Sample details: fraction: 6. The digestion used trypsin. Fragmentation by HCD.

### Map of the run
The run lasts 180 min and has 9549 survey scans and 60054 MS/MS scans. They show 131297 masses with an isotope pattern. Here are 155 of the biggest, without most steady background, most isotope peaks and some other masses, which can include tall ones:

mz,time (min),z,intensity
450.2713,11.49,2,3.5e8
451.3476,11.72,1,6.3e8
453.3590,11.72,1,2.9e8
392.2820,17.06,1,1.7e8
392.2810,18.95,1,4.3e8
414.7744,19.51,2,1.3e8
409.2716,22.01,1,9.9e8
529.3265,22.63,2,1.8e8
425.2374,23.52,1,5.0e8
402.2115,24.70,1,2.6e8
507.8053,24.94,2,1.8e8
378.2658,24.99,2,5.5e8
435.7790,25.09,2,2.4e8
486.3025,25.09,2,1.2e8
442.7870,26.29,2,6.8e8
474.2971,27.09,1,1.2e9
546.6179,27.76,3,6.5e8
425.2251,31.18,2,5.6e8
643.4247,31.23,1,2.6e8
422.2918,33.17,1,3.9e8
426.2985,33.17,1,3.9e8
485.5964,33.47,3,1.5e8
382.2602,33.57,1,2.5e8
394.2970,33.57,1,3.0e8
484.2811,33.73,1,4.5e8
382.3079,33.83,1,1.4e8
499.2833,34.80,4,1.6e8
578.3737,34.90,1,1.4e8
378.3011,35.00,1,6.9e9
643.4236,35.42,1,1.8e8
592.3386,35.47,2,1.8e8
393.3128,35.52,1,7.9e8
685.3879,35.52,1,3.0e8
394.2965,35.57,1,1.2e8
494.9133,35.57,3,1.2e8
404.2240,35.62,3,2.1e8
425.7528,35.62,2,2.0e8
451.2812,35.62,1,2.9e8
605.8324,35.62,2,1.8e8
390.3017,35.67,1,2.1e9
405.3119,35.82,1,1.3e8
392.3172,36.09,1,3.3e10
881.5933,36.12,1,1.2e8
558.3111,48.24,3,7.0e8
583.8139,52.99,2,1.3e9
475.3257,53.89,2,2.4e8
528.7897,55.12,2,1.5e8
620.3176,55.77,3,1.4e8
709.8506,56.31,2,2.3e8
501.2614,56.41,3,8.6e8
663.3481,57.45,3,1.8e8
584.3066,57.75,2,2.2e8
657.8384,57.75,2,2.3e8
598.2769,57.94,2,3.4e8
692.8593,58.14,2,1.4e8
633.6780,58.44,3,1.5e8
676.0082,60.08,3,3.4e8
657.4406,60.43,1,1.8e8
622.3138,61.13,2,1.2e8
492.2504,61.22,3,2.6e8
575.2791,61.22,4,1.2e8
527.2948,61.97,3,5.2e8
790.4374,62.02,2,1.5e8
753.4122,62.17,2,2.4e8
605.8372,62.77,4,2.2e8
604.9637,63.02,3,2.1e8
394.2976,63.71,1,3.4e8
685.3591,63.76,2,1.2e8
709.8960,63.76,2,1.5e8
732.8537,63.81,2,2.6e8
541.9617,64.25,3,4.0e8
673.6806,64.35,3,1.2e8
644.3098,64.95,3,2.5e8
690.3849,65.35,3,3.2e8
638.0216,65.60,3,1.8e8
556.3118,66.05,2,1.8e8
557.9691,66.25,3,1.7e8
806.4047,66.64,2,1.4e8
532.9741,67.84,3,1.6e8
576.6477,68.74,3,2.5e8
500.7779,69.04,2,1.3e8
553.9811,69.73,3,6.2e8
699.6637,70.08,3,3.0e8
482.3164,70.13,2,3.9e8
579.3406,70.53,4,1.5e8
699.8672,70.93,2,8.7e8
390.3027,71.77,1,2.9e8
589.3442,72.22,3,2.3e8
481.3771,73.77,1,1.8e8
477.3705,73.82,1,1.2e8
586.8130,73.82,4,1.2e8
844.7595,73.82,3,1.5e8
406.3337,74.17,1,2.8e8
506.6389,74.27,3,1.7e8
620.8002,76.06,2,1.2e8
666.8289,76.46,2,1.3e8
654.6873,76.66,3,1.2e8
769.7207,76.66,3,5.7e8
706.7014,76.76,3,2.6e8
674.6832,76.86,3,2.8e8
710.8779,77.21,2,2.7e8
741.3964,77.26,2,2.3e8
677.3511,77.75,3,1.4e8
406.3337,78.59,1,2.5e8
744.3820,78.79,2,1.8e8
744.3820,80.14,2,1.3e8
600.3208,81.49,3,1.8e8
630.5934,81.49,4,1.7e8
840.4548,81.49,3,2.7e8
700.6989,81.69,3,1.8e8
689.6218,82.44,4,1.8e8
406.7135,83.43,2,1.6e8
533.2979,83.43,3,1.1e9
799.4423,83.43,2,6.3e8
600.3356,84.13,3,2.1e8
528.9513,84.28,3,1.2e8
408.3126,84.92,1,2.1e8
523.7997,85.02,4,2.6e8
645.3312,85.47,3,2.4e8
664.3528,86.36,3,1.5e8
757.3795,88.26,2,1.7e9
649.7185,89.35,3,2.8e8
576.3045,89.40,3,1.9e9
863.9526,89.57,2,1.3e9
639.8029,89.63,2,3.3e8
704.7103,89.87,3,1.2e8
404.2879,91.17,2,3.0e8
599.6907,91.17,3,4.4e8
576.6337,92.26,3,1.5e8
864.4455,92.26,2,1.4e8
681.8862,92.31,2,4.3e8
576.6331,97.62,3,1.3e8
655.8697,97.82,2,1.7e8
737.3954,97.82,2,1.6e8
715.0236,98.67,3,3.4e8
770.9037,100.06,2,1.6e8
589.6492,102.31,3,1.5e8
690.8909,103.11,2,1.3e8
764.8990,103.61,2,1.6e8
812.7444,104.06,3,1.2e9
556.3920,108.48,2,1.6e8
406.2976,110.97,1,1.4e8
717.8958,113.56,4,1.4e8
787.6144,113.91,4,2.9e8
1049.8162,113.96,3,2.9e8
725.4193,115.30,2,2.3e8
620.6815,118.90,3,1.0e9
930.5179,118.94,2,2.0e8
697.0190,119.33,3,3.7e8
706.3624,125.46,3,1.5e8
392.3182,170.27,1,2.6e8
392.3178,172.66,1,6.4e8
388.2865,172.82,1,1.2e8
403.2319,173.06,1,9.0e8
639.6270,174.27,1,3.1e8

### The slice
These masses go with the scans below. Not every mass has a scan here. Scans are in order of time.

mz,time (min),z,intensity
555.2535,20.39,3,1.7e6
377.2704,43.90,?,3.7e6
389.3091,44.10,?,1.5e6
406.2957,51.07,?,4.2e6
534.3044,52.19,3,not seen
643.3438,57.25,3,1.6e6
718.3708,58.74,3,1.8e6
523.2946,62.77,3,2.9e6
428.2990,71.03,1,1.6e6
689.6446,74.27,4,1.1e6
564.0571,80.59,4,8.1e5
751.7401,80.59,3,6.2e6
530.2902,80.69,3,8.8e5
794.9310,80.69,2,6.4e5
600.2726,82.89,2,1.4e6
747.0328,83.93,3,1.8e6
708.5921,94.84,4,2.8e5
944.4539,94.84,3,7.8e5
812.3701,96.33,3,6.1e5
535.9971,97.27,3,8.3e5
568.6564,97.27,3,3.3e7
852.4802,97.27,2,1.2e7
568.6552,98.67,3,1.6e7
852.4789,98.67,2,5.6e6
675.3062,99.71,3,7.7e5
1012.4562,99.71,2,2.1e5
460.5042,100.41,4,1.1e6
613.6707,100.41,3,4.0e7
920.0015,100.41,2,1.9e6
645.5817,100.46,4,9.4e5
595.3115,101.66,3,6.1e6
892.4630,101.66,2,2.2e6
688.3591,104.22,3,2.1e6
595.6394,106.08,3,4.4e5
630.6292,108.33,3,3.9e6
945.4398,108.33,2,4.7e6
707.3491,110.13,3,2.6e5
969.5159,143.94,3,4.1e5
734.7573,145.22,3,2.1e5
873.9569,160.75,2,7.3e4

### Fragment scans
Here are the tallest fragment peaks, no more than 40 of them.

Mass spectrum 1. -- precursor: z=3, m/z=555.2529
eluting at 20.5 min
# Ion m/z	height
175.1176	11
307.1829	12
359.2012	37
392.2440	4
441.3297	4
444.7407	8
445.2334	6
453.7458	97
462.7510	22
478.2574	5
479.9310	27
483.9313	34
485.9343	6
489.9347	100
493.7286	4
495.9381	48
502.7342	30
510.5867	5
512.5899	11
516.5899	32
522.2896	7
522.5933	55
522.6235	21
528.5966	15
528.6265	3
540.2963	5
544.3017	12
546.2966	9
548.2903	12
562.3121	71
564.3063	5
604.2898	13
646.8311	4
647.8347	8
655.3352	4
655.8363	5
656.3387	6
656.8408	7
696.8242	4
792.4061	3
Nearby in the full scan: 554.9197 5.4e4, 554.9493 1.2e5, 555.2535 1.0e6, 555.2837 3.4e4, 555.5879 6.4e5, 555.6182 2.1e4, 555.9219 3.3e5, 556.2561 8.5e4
Matched peaks:
175.12 y1
359.20 y3
392.24 b1
453.75 y8-H3PO4(2+)
493.73 y8-H2O(2+)
502.73 y8(2+)
522.59 precursor-H3PO4(3+)
562.31 b3-H3PO4
604.29 b8-H3PO4(2+)
Match: [+304.2071]-SST[+79.9663]PPRQS[+79.9663]PSR, 45%; alternatively [+304.2071]-SS[+79.9663]TPPRQS[+79.9663]PSR, 10%; alternatively something else, 45%
Localization is not certain.

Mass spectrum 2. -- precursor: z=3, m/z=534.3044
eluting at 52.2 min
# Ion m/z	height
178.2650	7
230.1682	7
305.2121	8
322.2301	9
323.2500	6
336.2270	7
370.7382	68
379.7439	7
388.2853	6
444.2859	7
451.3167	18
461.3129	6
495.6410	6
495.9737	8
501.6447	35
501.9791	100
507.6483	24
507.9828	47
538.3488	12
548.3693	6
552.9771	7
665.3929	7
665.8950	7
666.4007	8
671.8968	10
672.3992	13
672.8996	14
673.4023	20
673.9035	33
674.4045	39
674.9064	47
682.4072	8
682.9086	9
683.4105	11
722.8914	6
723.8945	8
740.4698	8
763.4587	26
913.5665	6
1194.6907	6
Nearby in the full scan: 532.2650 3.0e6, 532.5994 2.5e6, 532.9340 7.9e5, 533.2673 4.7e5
Matched peaks:
305.21 tag ion
336.23 b3(2+)
370.74 b4-H3PO4(2+)
451.32 y1
461.31 b1
501.64 precursor-H3PO4(3+)
538.35 y2
666.40 y3
740.47 b4-H3PO4
763.46 y4
Match: [+304.2071]-RPLS[+79.9663]PQSK[+304.2071], 99%

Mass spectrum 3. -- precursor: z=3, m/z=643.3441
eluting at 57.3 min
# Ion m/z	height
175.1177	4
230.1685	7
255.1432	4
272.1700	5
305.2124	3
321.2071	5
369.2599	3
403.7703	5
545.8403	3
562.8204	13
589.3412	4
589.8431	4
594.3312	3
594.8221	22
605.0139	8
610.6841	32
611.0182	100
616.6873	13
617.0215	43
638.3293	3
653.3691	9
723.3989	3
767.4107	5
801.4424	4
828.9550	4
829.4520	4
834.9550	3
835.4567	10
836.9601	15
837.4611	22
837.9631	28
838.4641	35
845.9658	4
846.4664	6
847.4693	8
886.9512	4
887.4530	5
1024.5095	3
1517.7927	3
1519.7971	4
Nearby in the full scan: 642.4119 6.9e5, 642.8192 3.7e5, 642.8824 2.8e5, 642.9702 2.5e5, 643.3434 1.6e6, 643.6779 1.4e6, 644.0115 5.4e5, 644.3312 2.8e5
Matched peaks:
175.12 y1
255.14 y2-NH3
272.17 y2
305.21 tag ion
369.26 b1(2+)
403.77 b2-H3PO4(2+)
589.34 b5-H3PO4(2+)
589.84 b5-H3PO4(2+)+i
610.68 precursor-H3PO4(3+)
638.33 b5(2+)
653.37 y6
723.40 b8-H3PO4(2+)
767.41 y7
1024.51 y9
Match: [+304.2071]-K[+304.2071]S[+79.9663]QENPGNLPR, 98%

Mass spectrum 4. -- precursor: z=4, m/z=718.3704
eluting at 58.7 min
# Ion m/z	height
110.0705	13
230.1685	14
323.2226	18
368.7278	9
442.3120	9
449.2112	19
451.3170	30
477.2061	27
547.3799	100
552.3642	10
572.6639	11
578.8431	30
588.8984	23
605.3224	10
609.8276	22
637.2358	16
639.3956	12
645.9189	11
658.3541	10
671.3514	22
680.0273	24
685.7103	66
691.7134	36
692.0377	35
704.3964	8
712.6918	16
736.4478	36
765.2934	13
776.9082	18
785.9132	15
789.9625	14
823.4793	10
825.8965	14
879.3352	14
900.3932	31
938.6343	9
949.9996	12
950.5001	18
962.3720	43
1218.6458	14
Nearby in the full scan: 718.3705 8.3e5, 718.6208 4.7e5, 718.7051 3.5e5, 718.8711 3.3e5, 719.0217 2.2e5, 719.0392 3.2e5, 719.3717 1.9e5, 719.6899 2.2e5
Matched peaks:
368.73 y4(2+)
451.32 y1
552.36 y2
609.83 b9-H3PO4(2+)
639.40 y3
658.35 b10-H3PO4(2+)
704.40 b3
736.45 y4
785.91 b13-H3PO4(2+)
823.48 y5
825.90 b13-H2O(2+)
1218.65 b9-H3PO4
Match: [+304.2071]-NREPPPPGS[+79.9663]PPASPGPQSPSTK[+304.2071], 80%; alternatively something else, 20%

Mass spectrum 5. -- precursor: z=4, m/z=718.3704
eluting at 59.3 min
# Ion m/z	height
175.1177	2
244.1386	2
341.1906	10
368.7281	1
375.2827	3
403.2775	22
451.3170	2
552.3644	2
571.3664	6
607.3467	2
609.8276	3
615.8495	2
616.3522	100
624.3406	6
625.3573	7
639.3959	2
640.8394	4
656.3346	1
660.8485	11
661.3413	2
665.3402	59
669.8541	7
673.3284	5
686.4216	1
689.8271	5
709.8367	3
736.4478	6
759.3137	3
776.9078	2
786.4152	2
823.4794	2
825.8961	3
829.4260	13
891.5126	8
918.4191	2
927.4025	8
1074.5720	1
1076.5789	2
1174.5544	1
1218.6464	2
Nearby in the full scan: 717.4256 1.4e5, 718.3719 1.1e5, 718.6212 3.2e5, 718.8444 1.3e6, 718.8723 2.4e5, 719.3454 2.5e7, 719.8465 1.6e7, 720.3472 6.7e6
Matched peaks:
368.73 y4(2+)
451.32 y1
552.36 y2
609.83 b9-H3PO4(2+)
639.40 y3
736.45 y4
823.48 y5
825.90 b13-H2O(2+)
1218.65 b9-H3PO4
Match: [+304.2071]-NREPPPPGS[+79.9663]PPASPGPQSPSTK[+304.2071], 75%; alternatively [+304.2071]-NREPPPPGSPPAS[+79.9663]PGPQSPSTK[+304.2071], 10%; alternatively something else, 15%
Localization is not certain.

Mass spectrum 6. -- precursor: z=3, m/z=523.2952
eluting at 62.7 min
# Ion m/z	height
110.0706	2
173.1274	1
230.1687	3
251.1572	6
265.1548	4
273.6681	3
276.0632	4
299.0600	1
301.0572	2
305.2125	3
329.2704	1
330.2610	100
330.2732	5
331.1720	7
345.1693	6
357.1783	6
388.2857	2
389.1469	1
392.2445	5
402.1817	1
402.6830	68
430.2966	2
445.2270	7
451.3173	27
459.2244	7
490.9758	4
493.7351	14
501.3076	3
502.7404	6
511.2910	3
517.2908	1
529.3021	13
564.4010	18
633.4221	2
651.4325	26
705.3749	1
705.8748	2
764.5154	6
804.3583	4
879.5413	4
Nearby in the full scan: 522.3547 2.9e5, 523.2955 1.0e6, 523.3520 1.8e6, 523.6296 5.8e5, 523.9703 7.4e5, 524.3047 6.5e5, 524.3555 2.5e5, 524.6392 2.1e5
Matched peaks:
110.07 immonium H
265.15 b2(2+)
276.06 internal C[+57.0215]D
305.21 tag ion
345.17 b3(2+)
389.15 internal C[+57.0215]DL
392.24 b1
402.68 b4(2+)
451.32 y1
459.22 b5(2+)
493.74 b6-H2O(2+)
501.31 a2
502.74 b6(2+)
511.29 b2-H2O
517.29 precursor-H2O(3+)
529.30 b2
564.40 y2
633.42 y3-H2O
651.43 y3
764.52 y4
804.36 b4
879.54 y5
Match: [+304.2071]-SHC[+57.0215]DLSLK[+304.2071], 99%

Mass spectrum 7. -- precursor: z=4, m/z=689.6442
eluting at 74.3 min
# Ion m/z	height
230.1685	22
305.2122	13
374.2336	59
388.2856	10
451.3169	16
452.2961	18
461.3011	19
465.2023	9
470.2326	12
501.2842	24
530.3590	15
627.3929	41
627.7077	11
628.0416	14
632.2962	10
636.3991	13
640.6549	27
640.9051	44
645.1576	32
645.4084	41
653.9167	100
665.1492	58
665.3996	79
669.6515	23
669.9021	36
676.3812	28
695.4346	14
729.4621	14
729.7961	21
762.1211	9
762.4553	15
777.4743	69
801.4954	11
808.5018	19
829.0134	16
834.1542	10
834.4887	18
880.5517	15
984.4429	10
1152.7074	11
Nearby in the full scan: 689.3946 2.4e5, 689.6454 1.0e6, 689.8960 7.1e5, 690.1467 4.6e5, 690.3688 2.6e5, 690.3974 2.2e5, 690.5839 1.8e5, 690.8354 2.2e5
Matched peaks:
305.21 tag ion
451.32 y1
452.30 b3-H3PO4(2+)
501.28 b3(2+)
645.41 y7-NH3(2+)
653.92 y7(2+)
665.15 precursor-H3PO4(4+)
665.40 precursor-H3PO4(4+)+i
676.38 b7-H3PO4(2+)
695.43 y8-H3PO4(2+)
762.12 y13(3+)
762.46 y13(3+)+i
777.47 y5
829.01 y11-H3PO4(2+)
Match: [+304.2071]-S[+79.9663]PK[+304.2071]PAVT[+79.9663]PK[+304.2071]PSAAK[+304.2071], 90%

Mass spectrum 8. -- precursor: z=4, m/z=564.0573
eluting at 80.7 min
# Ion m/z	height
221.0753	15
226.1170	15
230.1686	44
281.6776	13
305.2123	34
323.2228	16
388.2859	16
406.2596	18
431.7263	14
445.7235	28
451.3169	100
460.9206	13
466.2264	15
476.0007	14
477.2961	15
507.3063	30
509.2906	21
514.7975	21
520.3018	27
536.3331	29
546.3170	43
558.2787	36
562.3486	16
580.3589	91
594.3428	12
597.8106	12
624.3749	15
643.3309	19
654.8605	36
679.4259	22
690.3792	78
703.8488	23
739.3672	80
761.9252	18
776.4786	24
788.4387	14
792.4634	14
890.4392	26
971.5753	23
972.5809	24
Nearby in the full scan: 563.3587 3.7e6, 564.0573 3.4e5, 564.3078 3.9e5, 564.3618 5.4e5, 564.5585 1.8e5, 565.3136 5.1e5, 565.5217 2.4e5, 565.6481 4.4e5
Matched peaks:
281.68 y2-H2O(2+)
305.21 tag ion
406.26 b1
451.32 y1
477.30 b2
546.32 b3-H3PO4
562.35 y2-H2O
580.36 y2
597.81 b8(2+)
654.86 b10-H3PO4(2+)
679.43 y3
690.38 b11-H3PO4(2+)
703.85 b10(2+)
739.37 b11(2+)
776.48 y4
788.44 b13-H3PO4(2+)
Match: [+304.2071]-TAS[+79.9663]PSPLRPDAPVEK[+304.2071], 85%; alternatively [+304.2071]-TASPS[+79.9663]PLRPDAPVEK[+304.2071], 10%
Localization is not certain.

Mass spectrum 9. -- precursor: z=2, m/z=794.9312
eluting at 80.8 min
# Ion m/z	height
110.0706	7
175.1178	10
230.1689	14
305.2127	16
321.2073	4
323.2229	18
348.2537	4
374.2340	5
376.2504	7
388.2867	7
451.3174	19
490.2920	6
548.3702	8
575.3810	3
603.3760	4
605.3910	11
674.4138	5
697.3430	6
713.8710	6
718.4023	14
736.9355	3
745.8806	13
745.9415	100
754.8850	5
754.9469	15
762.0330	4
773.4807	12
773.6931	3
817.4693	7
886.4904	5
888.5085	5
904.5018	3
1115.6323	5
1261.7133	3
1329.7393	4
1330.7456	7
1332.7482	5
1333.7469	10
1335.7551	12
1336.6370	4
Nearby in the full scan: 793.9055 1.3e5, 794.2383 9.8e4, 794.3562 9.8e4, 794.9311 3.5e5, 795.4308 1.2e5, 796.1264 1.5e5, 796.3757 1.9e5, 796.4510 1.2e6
Matched peaks:
305.21 tag ion
348.25 a1
376.25 b1
451.32 y1
490.29 b2
548.37 y2
575.38 a3
603.38 b3
605.39 y3
674.41 y4-H3PO4
718.40 b4
745.94 precursor-H3PO4(2+)
773.48 y5-H3PO4
817.47 b5
886.49 b6-H3PO4
888.51 y6-H3PO4
1115.63 y8-H3PO4
Match: [+304.2071]-ANIDVS[+79.9663]GPK[+304.2071], 99%

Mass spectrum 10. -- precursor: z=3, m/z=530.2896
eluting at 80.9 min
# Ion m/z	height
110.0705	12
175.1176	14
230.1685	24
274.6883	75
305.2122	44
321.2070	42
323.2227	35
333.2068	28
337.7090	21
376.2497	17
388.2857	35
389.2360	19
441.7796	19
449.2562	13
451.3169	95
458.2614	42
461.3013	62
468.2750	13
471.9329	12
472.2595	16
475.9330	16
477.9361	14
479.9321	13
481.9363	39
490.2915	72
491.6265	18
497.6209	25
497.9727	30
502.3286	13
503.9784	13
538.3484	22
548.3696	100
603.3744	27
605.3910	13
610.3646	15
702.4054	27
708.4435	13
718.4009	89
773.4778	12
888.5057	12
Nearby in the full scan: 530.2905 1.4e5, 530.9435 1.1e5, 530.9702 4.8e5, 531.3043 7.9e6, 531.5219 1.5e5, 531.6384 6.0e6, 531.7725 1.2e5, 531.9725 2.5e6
Same neutral mass as scan 9, at another charge and at about the same time. The peaks in common include scan 9's b1, b2, b3, b4, y1, y2 and y3.
Matched peaks:
274.69 y2(2+)
305.21 tag ion
337.71 y4-H3PO4(2+)
376.25 b1
451.32 y1
490.29 b2
548.37 y2
603.37 b3
605.39 y3
718.40 b4
773.48 y5-H3PO4
888.51 y6-H3PO4
Match: [+304.2071]-ANIDVS[+79.9663]GPK[+304.2071], 99%

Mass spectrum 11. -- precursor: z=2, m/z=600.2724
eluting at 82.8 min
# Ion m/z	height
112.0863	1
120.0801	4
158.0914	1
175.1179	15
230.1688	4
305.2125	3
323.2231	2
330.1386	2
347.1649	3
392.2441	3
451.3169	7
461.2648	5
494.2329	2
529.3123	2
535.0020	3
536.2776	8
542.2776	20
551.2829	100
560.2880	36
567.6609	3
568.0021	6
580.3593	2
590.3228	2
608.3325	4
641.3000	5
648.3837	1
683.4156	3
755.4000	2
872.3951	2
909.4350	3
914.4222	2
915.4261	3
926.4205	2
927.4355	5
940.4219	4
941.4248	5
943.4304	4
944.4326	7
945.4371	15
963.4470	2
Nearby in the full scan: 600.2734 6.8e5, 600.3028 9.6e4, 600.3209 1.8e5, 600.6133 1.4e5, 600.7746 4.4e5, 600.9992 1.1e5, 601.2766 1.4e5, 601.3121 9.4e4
Matched peaks:
112.09 immonium R-NH3
120.08 immonium F
158.09 y1-NH3
175.12 y1
305.21 tag ion
330.14 y3-NH3
347.16 y3
392.24 b1
461.26 b2-H3PO4
494.23 y4
551.28 precursor-H3PO4(2+)
608.33 b3-H3PO4
641.30 y5
755.40 b4-H3PO4
Match: [+304.2071]-SS[+79.9663]FFGDR, 95%

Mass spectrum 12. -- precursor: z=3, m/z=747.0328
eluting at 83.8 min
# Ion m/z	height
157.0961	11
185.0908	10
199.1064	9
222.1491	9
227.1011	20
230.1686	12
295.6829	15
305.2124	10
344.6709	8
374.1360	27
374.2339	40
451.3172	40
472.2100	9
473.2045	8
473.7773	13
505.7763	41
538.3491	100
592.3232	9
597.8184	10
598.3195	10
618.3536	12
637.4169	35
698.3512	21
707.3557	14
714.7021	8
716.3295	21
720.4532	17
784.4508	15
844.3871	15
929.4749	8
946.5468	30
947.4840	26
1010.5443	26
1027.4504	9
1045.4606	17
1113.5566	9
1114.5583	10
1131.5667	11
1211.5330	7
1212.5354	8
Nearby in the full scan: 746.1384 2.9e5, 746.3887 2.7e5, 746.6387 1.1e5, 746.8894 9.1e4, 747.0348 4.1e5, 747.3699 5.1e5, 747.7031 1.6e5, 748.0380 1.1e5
Matched peaks:
157.10 internal PS-CO
185.09 internal PS
199.11 internal PE-CO
227.10 internal PE
305.21 tag ion
374.14 internal PEM[+15.9949]
451.32 y1
472.21 b1
473.20 internal PEM[+15.9949]V
473.78 y6-CH4SO(2+)
505.78 y6(2+)
538.35 y2
597.82 y8(2+)
598.32 y8(2+)+i
618.35 b3-H3PO4
637.42 y3
698.35 y10(2+)
716.33 b3
720.45 y4-CH4SO
784.45 y4
844.39 b4
946.55 y6-CH4SO
947.48 b6-H3PO4
1010.54 y6
1027.45 b6-H2O
1045.46 b6
1131.57 b8-H3PO4
1211.53 b8-H2O
1212.54 b8-H2O+i
Match: [+304.2071]-S[+79.9663]PFQSNPSPEM[+15.9949]VSK[+304.2071], 99%

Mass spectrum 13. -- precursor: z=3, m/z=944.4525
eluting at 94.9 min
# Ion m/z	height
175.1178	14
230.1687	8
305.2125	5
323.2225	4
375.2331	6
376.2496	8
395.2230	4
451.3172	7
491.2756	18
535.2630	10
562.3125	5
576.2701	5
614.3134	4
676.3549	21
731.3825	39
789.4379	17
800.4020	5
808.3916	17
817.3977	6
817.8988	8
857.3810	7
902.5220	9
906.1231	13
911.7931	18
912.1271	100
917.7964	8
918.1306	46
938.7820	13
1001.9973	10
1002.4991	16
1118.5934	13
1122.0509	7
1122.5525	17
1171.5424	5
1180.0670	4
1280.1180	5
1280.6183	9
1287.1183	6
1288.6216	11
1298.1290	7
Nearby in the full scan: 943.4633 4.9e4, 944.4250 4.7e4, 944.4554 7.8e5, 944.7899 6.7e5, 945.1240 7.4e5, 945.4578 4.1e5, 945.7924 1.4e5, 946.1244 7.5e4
Matched peaks:
175.12 y1
305.21 tag ion
375.23 y3
376.25 b1
491.28 b2
535.26 y4
562.31 b3
576.27 y9(2+)
614.31 y11-H3PO4(2+)
676.35 b4
731.38 y6
789.44 b5
800.40 y7-H3PO4
808.39 y15-H3PO4(2+)
857.38 y15(2+)
902.52 b6
911.79 precursor-H3PO4(3+)
938.78 precursor-NH3(3+)
1002.00 b17-H3PO4(2+)
1002.50 b17-H3PO4(2+)+i
1118.59 b8
1122.05 y21-H3PO4(2+)
1122.55 y21-H3PO4(2+)+i
1180.07 b20-H3PO4(2+)
Match: [+304.2071]-ADANLLTDTGTESSPRS[+79.9663]PVC[+57.0215]SLR, 95%

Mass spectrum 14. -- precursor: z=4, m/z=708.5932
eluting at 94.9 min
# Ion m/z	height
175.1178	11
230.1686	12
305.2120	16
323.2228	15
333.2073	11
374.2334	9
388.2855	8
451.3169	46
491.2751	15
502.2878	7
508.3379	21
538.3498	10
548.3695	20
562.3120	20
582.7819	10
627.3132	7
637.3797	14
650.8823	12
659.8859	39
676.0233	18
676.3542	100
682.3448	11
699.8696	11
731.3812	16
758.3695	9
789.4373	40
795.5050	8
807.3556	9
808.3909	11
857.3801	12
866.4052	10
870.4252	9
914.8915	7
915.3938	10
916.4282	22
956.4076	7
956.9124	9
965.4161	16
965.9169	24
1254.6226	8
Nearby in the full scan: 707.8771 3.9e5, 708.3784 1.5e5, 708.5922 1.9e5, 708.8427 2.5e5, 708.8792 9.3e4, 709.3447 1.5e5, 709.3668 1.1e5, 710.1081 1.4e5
Matched peaks:
175.12 y1
305.21 tag ion
491.28 b2
562.31 b3
676.35 b4
731.38 y6
789.44 b5
808.39 y15-H3PO4(2+)
857.38 y15(2+)
914.89 y16(2+)
915.39 y16(2+)+i
916.43 y17-H3PO4(2+)
956.41 y17-H2O(2+)
956.91 y17-H2O(2+)+i
965.42 y17(2+)
965.92 y17(2+)+i
Match: [+304.2071]-ADANLLTDTGTESSPRS[+79.9663]PVC[+57.0215]SLR, 45%; alternatively [+304.2071]-ADANLLTDTGTESS[+79.9663]PRSPVC[+57.0215]SLR, 20%; alternatively [+304.2071]-ADANLLTDTGTES[+79.9663]SPRSPVC[+57.0215]SLR, 10%; alternatively [+304.2071]-ADANLLTDT[+79.9663]GTESSPRSPVC[+57.0215]SLR, 5%; alternatively something else, 20%
Localization is not certain.

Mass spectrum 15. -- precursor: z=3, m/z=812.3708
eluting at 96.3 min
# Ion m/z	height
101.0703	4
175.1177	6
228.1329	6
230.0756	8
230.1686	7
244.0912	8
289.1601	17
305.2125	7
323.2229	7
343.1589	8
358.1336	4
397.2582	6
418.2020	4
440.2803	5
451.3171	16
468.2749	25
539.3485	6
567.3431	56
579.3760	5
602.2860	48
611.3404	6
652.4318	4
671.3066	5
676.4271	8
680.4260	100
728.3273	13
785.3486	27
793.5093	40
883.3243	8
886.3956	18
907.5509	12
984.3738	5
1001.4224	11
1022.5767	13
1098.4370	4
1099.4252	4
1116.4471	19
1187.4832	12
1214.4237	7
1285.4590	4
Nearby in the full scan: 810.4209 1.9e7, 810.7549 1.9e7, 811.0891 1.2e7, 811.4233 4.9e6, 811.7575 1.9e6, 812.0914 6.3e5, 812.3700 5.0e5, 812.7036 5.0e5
Matched peaks:
101.07 immonium Q
175.12 y1
228.13 internal LN
230.08 internal ND
244.09 internal DQ
289.16 y2
305.21 tag ion
343.16 internal LND
358.13 internal NDQ
418.20 y3
440.28 a1
468.27 b1
539.35 a2
567.34 b2
602.29 y5
652.43 a3
671.31 y6-H3PO4
680.43 b3
728.33 y7-H3PO4
785.35 y8-H3PO4
793.51 b4
883.32 y8
886.40 y9-H3PO4
907.55 b5
984.37 y9
1001.42 y10-H3PO4
1022.58 b6
1116.45 y11-H3PO4
1187.48 y12-H3PO4
1214.42 y11
1285.46 y12
Match: [+304.2071]-YVLLNDQADDTGGS[+79.9663]PSENR, 98%

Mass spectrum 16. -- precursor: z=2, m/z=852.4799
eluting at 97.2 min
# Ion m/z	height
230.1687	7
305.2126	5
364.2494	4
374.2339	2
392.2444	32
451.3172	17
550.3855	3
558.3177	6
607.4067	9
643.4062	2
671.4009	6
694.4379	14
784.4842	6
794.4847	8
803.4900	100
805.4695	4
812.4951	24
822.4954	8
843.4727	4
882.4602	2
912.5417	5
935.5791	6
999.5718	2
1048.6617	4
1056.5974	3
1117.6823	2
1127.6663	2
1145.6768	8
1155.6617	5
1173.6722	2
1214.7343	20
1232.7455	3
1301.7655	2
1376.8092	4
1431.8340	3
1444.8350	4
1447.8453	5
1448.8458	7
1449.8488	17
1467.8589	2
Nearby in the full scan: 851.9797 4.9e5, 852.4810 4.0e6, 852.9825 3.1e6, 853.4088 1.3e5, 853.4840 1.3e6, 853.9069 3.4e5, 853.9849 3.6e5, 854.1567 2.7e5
Matched peaks:
305.21 tag ion
364.25 a1
392.24 b1
451.32 y1
550.39 y2
558.32 b3-H3PO4
607.41 y3
671.40 b4-H3PO4
694.44 y4
784.48 b5-H3PO4
803.49 precursor-H3PO4(2+)
805.47 y5-NH3
822.50 y5
843.47 precursor-H2O(2+)
882.46 b5
912.54 b6-H3PO4
935.58 y6
999.57 b7-H3PO4
1048.66 y7
1056.60 b8-H3PO4
1117.68 y8-H3PO4
1155.66 b9-H3PO4
1214.73 y9-H3PO4
Match: [+304.2071]-SPS[+79.9663]LLQSGVK[+304.2071], 85%; alternatively [+304.2071]-S[+79.9663]PSLLQSGVK[+304.2071], 15%
Localization is not certain.

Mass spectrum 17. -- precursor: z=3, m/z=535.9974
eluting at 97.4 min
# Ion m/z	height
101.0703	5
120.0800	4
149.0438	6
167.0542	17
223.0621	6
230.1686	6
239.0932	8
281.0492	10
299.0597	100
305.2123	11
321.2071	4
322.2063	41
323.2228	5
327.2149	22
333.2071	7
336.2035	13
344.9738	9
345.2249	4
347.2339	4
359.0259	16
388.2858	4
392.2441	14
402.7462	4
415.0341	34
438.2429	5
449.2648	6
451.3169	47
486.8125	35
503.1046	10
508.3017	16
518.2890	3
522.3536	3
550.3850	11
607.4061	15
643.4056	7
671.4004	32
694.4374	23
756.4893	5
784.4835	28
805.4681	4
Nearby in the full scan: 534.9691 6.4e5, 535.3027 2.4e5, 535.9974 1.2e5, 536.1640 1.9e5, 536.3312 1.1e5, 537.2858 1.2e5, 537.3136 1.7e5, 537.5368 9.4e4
Compared with scan 16, the neutral mass is about 97.97 Da lighter. Recurring here: that scan's b1, y1, y2, y3 and y4. Moved by the same mass: scan 16's b5 to 784.48.
Matched peaks:
101.07 immonium Q
305.21 tag ion
392.24 b1
402.75 y5-H2O(2+)
451.32 y1
550.39 y2
607.41 y3
643.41 a4
671.40 b4
694.44 y4
756.49 a5
784.48 b5
805.47 y5-NH3
Match: [+304.2071]-SPS[-18.0106]LLQSGVK[+304.2071], 85%; alternatively something else, 15%

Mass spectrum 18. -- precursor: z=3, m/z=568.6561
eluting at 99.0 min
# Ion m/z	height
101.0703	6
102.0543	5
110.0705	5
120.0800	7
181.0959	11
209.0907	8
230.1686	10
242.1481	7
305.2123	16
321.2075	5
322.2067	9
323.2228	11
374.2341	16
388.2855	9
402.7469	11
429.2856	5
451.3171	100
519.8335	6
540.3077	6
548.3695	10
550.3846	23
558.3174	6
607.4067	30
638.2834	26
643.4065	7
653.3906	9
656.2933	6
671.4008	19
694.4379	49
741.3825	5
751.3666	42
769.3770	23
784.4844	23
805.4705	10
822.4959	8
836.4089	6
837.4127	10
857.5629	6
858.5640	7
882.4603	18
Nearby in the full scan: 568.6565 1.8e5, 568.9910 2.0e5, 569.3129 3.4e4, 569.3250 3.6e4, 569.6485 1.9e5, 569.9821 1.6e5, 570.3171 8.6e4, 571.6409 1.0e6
The same neutral mass as scan 16, in a different charge state, but 2 min later. A modification may sit on another residue here, which would move the fragments between the two sites. Recurring here: that scan's b5, y1, y2, y3, y4 and y5.
Matched peaks:
101.07 immonium Q
242.15 internal LQ
305.21 tag ion
402.75 y5-H2O(2+)
451.32 y1
550.38 y2
558.32 b3-H3PO4
607.41 y3
638.28 b3-H2O
656.29 b3
671.40 b4-H3PO4
694.44 y4
741.38 a4
751.37 b4-H2O
769.38 b4
784.48 b5-H3PO4
805.47 y5-NH3
822.50 y5
882.46 b5
Match: [+304.2071]-S[+79.9663]PSLLQSGVK[+304.2071], 99%

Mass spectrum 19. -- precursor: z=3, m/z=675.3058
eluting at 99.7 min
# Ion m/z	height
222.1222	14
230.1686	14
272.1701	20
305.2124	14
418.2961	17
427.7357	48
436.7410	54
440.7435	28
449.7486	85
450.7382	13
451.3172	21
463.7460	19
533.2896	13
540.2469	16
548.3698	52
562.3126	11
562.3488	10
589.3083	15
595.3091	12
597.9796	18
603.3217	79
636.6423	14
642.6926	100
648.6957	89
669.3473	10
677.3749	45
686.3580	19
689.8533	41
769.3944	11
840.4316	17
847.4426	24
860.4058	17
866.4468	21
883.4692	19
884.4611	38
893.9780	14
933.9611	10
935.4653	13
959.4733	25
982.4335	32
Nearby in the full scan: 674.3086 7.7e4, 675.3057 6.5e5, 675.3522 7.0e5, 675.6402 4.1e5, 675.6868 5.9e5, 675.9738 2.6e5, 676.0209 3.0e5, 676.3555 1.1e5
Matched peaks:
272.17 y2
305.21 tag ion
418.30 b1
540.25 y9(2+)
562.35 b3
603.32 y5
677.37 b4
686.36 y6-H3PO4
847.44 b6-H3PO4
884.46 y8-H3PO4
982.43 y8
Match: [+304.2071]-LSGDTS[+79.9663]PPTT[+79.9663]PSFPR, 85%; alternatively [+304.2071]-LSGDT[+79.9663]SPPTT[+79.9663]PSFPR, 10%
Localization is not certain.

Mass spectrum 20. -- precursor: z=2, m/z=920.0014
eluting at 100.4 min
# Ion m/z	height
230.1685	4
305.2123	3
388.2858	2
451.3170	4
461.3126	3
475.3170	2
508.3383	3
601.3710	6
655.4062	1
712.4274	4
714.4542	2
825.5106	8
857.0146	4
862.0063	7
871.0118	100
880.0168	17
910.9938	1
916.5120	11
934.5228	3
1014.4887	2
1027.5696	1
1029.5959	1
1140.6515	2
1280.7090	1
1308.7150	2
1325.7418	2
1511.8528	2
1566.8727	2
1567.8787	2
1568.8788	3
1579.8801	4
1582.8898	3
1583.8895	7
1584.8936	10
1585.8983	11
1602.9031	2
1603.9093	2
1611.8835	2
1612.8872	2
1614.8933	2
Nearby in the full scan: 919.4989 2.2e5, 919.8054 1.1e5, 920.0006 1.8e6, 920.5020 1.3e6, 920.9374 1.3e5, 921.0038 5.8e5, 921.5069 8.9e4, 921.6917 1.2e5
Matched peaks:
305.21 tag ion
451.32 y1
461.31 b1
508.34 y2
601.37 b3-H3PO4
655.41 y3
712.43 y4
714.45 b4-H3PO4
825.51 y5
871.01 precursor-H3PO4(2+)
910.99 precursor-H2O(2+)
916.51 b6-H3PO4
1014.49 b6
1027.57 y7
1029.60 b7-H3PO4
1140.65 y8
1280.71 y10-H3PO4
Match: [+304.2071]-RAS[+79.9663]LSDIGFGK[+304.2071], 98%

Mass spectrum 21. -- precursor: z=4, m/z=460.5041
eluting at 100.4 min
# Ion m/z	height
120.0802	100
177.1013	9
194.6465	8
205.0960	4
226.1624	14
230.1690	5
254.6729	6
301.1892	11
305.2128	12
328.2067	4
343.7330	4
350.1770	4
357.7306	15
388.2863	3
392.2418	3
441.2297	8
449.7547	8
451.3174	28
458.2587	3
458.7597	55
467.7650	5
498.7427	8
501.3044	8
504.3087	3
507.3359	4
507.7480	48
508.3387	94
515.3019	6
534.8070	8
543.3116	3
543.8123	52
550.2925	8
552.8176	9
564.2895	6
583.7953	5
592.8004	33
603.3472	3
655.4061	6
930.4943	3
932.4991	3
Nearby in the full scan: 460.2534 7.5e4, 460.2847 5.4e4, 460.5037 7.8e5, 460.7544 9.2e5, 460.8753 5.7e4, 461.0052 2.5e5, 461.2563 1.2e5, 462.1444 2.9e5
Same neutral mass as scan 20, in a different charge state and at about the same time. Shared peaks include that scan's y1, y2 and y3.
Matched peaks:
120.08 immonium F
177.10 internal GF-CO
205.10 internal GF
226.16 y1(2+)
254.67 y2(2+)
301.19 b3-H3PO4(2+)
305.21 tag ion
328.21 y3(2+)
350.18 b3(2+)
357.73 b4-H3PO4(2+)
441.23 b5-H2O(2+)
451.32 y1
458.76 b6-H3PO4(2+)
498.74 b6-H2O(2+)
507.75 b6(2+)
508.34 y2
515.30 b7-H3PO4(2+)
543.81 b8-H3PO4(2+)
564.29 b7(2+)
583.80 b8-H2O(2+)
592.80 b8(2+)
655.41 y3
Match: [+304.2071]-RAS[+79.9663]LSDIGFGK[+304.2071], 98%

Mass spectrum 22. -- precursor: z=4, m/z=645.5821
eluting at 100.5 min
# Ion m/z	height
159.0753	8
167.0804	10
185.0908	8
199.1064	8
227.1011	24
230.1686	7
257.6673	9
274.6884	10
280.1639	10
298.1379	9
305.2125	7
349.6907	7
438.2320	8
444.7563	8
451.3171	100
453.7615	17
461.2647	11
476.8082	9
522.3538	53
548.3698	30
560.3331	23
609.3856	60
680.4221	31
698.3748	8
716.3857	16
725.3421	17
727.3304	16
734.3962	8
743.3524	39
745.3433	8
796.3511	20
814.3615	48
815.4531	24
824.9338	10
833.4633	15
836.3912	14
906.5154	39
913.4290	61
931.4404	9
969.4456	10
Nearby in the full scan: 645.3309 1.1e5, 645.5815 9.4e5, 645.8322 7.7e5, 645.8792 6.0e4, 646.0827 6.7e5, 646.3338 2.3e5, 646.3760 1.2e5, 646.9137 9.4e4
Matched peaks:
159.08 internal GT
167.08 internal PS-H2O
185.09 internal PS
199.11 internal PE-CO
227.10 internal PE
298.14 internal PEA
305.21 tag ion
444.76 y6-H2O(2+)
451.32 y1
453.76 y6(2+)
461.26 b2-H3PO4
522.35 y2
560.33 b3-H3PO4
609.39 y3
680.42 y4
727.33 b4-H2O
734.40 b5-H3PO4
745.34 b4
814.36 b5-H2O
824.93 y14(2+)
833.46 b6-H3PO4
906.52 y6
913.43 b6-H2O
931.44 b6
Match: [+304.2071]-SS[+79.9663]VSSVPSLGTATDPEASAK[+304.2071], 65%; alternatively [+304.2071]-S[+79.9663]SVSSVPSLGTATDPEASAK[+304.2071], 30%
Localization is not certain.

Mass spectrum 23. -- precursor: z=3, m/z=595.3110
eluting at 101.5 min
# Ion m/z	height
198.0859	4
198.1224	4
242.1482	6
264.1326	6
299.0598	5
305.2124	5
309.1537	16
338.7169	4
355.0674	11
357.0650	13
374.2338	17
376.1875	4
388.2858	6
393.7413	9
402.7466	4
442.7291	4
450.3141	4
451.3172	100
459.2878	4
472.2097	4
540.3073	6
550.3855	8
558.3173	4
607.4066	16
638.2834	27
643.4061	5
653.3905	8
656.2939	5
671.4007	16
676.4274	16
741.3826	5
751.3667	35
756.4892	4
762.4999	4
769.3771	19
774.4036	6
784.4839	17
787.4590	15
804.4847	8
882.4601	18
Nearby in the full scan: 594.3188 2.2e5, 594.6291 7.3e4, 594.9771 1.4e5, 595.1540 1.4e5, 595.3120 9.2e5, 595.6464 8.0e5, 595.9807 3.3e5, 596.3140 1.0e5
Against scan 18, this peptide measures about 79.96 Da heavier. The peaks in common include scan 18's b3, b4, b5, y1, y2 and y3. Shifted by that mass: scan 18's y4 to 774.40.
Matched peaks:
242.15 internal LQ
305.21 tag ion
338.72 y4-H3PO4(2+)
402.75 y5-H3PO4(2+)
442.73 y5-H2O(2+)
451.32 y1
459.29 y6-H3PO4(2+)
472.21 b1
550.39 y2
558.32 b3-H3PO4
607.41 y3
638.28 b3-H2O
656.29 b3
671.40 b4-H3PO4
676.43 y4-H3PO4
741.38 a4
751.37 b4-H2O
769.38 b4
774.40 y4
784.48 b5-H3PO4
804.48 y5-H3PO4
882.46 b5
Match: [+304.2071]-S[+79.9663]PSLLQS[+79.9663]GVK[+304.2071], 99%

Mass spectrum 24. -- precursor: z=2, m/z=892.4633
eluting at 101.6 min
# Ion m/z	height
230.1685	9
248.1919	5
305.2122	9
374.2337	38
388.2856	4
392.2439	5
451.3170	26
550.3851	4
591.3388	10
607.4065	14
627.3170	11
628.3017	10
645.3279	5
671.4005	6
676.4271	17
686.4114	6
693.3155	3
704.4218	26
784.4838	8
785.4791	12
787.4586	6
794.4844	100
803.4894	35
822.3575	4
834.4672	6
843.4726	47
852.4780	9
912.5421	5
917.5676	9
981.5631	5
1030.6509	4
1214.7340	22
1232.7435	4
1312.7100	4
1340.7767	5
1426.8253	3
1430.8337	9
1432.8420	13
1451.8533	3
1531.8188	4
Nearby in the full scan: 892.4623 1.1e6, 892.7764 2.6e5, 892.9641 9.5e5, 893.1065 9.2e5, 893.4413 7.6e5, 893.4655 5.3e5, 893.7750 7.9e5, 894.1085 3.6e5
The same neutral mass as scan 23, in a different charge state and at about the same time. Shared peaks include scan 23's y1, y2 and y3.
Matched peaks:
305.21 tag ion
451.32 y1
550.39 y2
607.41 y3
628.30 a3
671.40 b4-H3PO4
676.43 y4-H3PO4
784.48 b5-H3PO4
843.47 precursor-H3PO4(2+)
912.54 b6-H3PO4
917.57 y6-H3PO4
1030.65 y7-H3PO4
1214.73 y9-H3PO4
1312.71 y9
Match: [+304.2071]-S[+79.9663]PSLLQS[+79.9663]GVK[+304.2071], 98%

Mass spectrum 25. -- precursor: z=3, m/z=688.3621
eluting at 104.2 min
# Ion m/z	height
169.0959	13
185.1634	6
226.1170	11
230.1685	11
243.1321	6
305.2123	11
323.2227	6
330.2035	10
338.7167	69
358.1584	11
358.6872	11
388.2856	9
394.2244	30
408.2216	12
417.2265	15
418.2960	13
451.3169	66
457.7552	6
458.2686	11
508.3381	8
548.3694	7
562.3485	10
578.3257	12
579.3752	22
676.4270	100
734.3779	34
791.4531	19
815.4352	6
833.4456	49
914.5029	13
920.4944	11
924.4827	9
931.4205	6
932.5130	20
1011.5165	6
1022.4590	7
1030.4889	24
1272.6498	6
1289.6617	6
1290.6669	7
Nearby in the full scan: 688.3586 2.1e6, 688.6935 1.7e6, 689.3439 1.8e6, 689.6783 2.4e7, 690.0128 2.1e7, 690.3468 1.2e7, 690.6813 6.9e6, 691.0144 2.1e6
Matched peaks:
226.12 internal PQ
243.13 internal IE
305.21 tag ion
330.20 y3-NH3(2+)
338.72 y3(2+)
358.16 internal IED
418.30 b1
451.32 y1
562.35 y2-NH3
578.33 b2
579.38 y2
676.43 y3
734.38 b4-H3PO4
791.45 y4
833.45 b5-H3PO4
920.49 y5
931.42 b5
932.51 b6-H3PO4
1030.49 b6
1289.66 b9-H3PO4
1290.67 b9-H3PO4+i
Match: [+304.2071]-LC[+57.0215]SS[+79.9663]VVIEDPQK[+304.2071], 55%; alternatively [+304.2071]-LC[+57.0215]S[+79.9663]SVVIEDPQK[+304.2071], 45%
Localization is not certain.

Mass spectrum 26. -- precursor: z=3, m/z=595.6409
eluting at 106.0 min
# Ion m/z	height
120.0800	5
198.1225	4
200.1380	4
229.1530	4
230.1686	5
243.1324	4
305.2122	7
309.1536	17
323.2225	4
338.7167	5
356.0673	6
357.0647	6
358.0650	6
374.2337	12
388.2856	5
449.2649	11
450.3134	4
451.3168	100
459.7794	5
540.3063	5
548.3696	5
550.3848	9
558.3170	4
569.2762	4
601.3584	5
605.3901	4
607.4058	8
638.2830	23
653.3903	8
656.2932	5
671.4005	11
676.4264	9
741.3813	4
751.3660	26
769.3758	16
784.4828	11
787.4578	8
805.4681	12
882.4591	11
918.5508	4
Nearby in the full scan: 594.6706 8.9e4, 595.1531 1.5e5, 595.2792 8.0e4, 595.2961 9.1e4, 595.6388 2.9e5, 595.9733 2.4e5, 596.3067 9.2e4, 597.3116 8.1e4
Relative to scan 24, the neutral mass is about 0.99 Da heavier. Recurring here: that scan's y1, y2 and y3.
Matched peaks:
243.13 internal LQ[+0.9840]
305.21 tag ion
338.72 y4-H3PO4(2+)
451.32 y1
459.78 y6-H3PO4(2+)
550.38 y2
558.32 b3-H3PO4
607.41 y3
638.28 b3-H2O
656.29 b3
671.40 b4-H3PO4
676.43 y4-H3PO4
741.38 a4
751.37 b4-H2O
769.38 b4
784.48 b5-H3PO4
805.47 y5-H3PO4
882.46 b5
918.55 y6-H3PO4
Match: [+304.2071]-S[+79.9663]PSLLQ[+0.9840]S[+79.9663]GVK[+304.2071], 90%

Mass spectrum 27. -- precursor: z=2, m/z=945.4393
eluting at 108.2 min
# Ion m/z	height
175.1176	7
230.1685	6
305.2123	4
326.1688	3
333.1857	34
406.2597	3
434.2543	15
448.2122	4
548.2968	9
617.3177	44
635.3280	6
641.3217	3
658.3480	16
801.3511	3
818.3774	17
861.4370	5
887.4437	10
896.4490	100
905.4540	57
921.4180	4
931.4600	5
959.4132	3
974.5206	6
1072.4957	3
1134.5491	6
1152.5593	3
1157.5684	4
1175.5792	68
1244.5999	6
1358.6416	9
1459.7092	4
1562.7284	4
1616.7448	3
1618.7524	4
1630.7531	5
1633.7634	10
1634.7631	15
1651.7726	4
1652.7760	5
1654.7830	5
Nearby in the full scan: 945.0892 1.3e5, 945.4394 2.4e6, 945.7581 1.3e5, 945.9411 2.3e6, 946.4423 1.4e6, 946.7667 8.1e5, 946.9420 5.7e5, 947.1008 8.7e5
Matched peaks:
175.12 y1
305.21 tag ion
326.17 internal PLD
333.19 y3
406.26 a1
434.25 b1
448.21 y4
548.30 b2
617.32 b3-H3PO4
641.32 y6-NH3
658.35 y6
801.35 y7-NH3
818.38 y7
861.44 b5-H3PO4
896.45 precursor-H3PO4(2+)
931.46 y8
959.41 b5
974.52 b6-H3PO4
1072.50 b6
1134.55 b7-H3PO4
1157.57 y10-H2O
1175.58 y10
1244.60 y11-H3PO4
1358.64 y12-H3PO4
1459.71 b10-H3PO4
Match: [+304.2071]-ENS[+79.9663]PFLC[+57.0215]PLDASR, 99%

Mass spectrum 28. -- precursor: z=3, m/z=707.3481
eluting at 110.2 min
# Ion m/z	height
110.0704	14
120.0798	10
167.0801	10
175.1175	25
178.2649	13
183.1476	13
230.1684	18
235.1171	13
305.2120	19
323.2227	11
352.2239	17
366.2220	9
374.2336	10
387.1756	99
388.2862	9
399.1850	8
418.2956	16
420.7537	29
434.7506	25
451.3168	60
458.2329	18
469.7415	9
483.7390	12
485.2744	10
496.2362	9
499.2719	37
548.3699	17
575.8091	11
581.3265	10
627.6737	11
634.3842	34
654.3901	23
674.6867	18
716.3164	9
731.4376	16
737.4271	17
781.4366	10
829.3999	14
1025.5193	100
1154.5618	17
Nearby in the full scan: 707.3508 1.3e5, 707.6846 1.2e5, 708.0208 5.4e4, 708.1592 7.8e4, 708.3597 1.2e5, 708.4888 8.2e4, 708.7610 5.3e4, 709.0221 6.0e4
Matched peaks:
110.07 immonium H
120.08 immonium F
175.12 y1
235.12 internal PH
305.21 tag ion
418.30 b1
434.75 b5-H3PO4(2+)
458.23 y4
483.74 b5(2+)
499.27 b6-H3PO4(2+)
634.38 b3-H3PO4
674.69 precursor-H3PO4(3+)
716.32 y6
731.44 b4-H3PO4
829.40 y7
1025.52 y9
1154.56 y10
Match: [+304.2071]-IFS[+79.9663]PHEPVLEEPADR, 95%

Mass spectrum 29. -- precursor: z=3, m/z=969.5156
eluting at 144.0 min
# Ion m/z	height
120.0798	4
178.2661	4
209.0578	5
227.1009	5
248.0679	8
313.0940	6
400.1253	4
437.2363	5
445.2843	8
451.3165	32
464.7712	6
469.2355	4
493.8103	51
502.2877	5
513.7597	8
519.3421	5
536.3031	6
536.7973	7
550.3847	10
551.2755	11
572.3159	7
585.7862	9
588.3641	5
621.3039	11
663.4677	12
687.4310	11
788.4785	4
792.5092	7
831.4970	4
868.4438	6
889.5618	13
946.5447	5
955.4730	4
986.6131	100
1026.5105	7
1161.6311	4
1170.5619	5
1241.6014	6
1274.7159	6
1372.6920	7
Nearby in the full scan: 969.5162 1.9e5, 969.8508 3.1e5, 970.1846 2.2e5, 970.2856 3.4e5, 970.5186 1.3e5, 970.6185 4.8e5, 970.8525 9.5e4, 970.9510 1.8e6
Matched peaks:
227.10 internal PE
248.07 internal SC[+57.0215]
437.24 internal IPPE
445.28 y5(2+)
451.32 y1
493.81 y6(2+)
519.34 b2
536.30 internal PPELV
550.38 y2
588.36 b3-H3PO4
663.47 y3
687.43 b4-H3PO4
788.48 b5-H3PO4
792.51 y4
868.44 b5-H2O
889.56 y5
946.54 b7-H3PO4
955.47 b6-H2O
986.61 y6
1026.51 b7-H2O
1161.63 b10-H3PO4
1170.56 b9-H2O
1241.60 b10-H2O
1274.72 b11-H3PO4
1372.69 b11
Match: [+304.2071]-TLS[+79.9663]VTSAGSALSC[+57.0215]STIPPELVK[+304.2071], 95%

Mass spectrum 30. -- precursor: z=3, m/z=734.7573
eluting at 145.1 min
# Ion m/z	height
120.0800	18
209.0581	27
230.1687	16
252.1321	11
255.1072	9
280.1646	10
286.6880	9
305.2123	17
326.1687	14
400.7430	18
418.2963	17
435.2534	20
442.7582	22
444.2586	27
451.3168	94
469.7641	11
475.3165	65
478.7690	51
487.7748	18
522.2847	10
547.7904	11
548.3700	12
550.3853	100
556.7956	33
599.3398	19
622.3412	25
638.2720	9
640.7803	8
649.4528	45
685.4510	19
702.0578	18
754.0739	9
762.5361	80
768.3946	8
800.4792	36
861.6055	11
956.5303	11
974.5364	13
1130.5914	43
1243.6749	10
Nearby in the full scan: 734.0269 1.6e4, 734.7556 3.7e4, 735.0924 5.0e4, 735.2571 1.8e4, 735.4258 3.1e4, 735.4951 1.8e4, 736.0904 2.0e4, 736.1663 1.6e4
Matched peaks:
305.21 tag ion
326.17 internal PLD
451.32 y1
475.32 b2
550.39 y2
649.45 y3
685.45 b4
762.54 y4
800.48 b5
861.61 y5
956.53 b7-H2O
974.54 b7
1130.59 b9-H3PO4
1243.67 b10-H3PO4
Match: [+304.2071]-GIPLDSSS[+79.9663]SLVIVVK[+304.2071], 50%; alternatively [+304.2071]-GIPLDSSSS[+79.9663]LVIVVK[+304.2071], 30%; alternatively [+304.2071]-GIPLDSS[+79.9663]SSLVIVVK[+304.2071], 10%; alternatively [+304.2071]-GIPLDS[+79.9663]SSSLVIVVK[+304.2071], 5%
Localization is not certain.

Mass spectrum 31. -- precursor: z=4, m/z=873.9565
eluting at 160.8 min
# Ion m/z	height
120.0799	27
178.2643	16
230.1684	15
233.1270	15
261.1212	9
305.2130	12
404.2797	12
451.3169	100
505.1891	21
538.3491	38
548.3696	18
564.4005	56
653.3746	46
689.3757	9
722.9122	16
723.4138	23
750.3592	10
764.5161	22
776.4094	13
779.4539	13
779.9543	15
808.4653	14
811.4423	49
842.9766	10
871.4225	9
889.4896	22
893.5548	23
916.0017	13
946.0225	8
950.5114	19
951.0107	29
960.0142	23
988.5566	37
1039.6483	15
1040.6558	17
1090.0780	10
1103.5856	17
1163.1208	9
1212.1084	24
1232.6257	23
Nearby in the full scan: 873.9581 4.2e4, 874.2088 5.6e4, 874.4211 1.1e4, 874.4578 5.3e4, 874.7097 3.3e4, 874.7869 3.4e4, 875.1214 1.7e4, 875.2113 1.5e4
Matched peaks:
120.08 immonium F
233.13 internal PY-CO
261.12 internal PY
305.21 tag ion
404.28 b1
451.32 y1
505.19 internal PYED
538.35 y2
653.37 y3
722.91 b10(2+)
723.41 b10(2+)+i
779.45 b11(2+)
779.95 b11(2+)+i
811.44 y5
916.00 b14(2+)
950.51 b15-H2O(2+)
951.01 b15-NH3(2+)
1039.65 b7-H3PO4
1040.66 b7-H3PO4+i
Match: [+304.2071]-VLS[+79.9663]PLRSPPLLGSESPYEDFLSADSK[+304.2071], 65%; alternatively [+304.2071]-VLSPLRS[+79.9663]PPLLGSESPYEDFLSADSK[+304.2071], 20%; alternatively something else, 15%
Localization is not certain.

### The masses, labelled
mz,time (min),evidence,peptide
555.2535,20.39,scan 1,[+304.2071]-SST[+79.9663]PPRQS[+79.9663]PSR (only a guess)
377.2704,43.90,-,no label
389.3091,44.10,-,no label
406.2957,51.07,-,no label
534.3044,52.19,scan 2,[+304.2071]-RPLS[+79.9663]PQSK[+304.2071]
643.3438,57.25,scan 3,[+304.2071]-K[+304.2071]S[+79.9663]QENPGNLPR
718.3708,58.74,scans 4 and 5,[+304.2071]-NREPPPPGS[+79.9663]PPASPGPQSPSTK[+304.2071] (uncertain)
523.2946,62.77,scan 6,[+304.2071]-SHC[+57.0215]DLSLK[+304.2071]
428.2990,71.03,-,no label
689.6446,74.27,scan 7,[+304.2071]-S[+79.9663]PK[+304.2071]PAVT[+79.9663]PK[+304.2071]PSAAK[+304.2071]
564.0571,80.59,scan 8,[+304.2071]-TAS[+79.9663]PSPLRPDAPVEK[+304.2071] (site uncertain)
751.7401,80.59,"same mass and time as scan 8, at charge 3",[+304.2071]-TAS[+79.9663]PSPLRPDAPVEK[+304.2071] (site uncertain)
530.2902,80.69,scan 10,[+304.2071]-ANIDVS[+79.9663]GPK[+304.2071]
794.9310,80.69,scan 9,[+304.2071]-ANIDVS[+79.9663]GPK[+304.2071]
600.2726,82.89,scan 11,[+304.2071]-SS[+79.9663]FFGDR
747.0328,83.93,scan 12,[+304.2071]-S[+79.9663]PFQSNPSPEM[+15.9949]VSK[+304.2071]
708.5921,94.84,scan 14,[+304.2071]-ADANLLTDTGTESSPRS[+79.9663]PVC[+57.0215]SLR (only a guess)
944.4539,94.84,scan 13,[+304.2071]-ADANLLTDTGTESSPRS[+79.9663]PVC[+57.0215]SLR
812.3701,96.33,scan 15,[+304.2071]-YVLLNDQADDTGGS[+79.9663]PSENR
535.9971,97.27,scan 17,[+304.2071]-SPS[-18.0106]LLQSGVK[+304.2071]
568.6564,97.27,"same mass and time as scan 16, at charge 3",[+304.2071]-SPS[+79.9663]LLQSGVK[+304.2071] (site uncertain)
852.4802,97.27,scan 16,[+304.2071]-SPS[+79.9663]LLQSGVK[+304.2071] (site uncertain)
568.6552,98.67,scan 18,[+304.2071]-S[+79.9663]PSLLQSGVK[+304.2071]
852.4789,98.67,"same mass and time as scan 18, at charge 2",[+304.2071]-S[+79.9663]PSLLQSGVK[+304.2071]
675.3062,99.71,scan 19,[+304.2071]-LSGDTS[+79.9663]PPTT[+79.9663]PSFPR (site uncertain)
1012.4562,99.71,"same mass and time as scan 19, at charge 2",[+304.2071]-LSGDTS[+79.9663]PPTT[+79.9663]PSFPR (site uncertain)
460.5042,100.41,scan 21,[+304.2071]-RAS[+79.9663]LSDIGFGK[+304.2071]
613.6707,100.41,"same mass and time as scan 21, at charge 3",[+304.2071]-RAS[+79.9663]LSDIGFGK[+304.2071]
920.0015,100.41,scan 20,[+304.2071]-RAS[+79.9663]LSDIGFGK[+304.2071]
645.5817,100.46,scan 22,[+304.2071]-SS[+79.9663]VSSVPSLGTATDPEASAK[+304.2071] (site uncertain)
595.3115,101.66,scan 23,[+304.2071]-S[+79.9663]PSLLQS[+79.9663]GVK[+304.2071]
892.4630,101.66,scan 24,[+304.2071]-S[+79.9663]PSLLQS[+79.9663]GVK[+304.2071]
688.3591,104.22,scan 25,[+304.2071]-LC[+57.0215]SS[+79.9663]VVIEDPQK[+304.2071] (site uncertain)
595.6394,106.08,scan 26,[+304.2071]-S[+79.9663]PSLLQ[+0.9840]S[+79.9663]GVK[+304.2071]
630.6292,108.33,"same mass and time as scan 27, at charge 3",[+304.2071]-ENS[+79.9663]PFLC[+57.0215]PLDASR
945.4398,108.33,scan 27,[+304.2071]-ENS[+79.9663]PFLC[+57.0215]PLDASR
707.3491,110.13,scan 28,[+304.2071]-IFS[+79.9663]PHEPVLEEPADR
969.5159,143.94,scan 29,[+304.2071]-TLS[+79.9663]VTSAGSALSC[+57.0215]STIPPELVK[+304.2071]
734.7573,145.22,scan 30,[+304.2071]-GIPLDSSS[+79.9663]SLVIVVK[+304.2071] (site uncertain)
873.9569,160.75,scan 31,[+304.2071]-VLS[+79.9663]PLRSPPLLGSESPYEDFLSADSK[+304.2071] (site uncertain)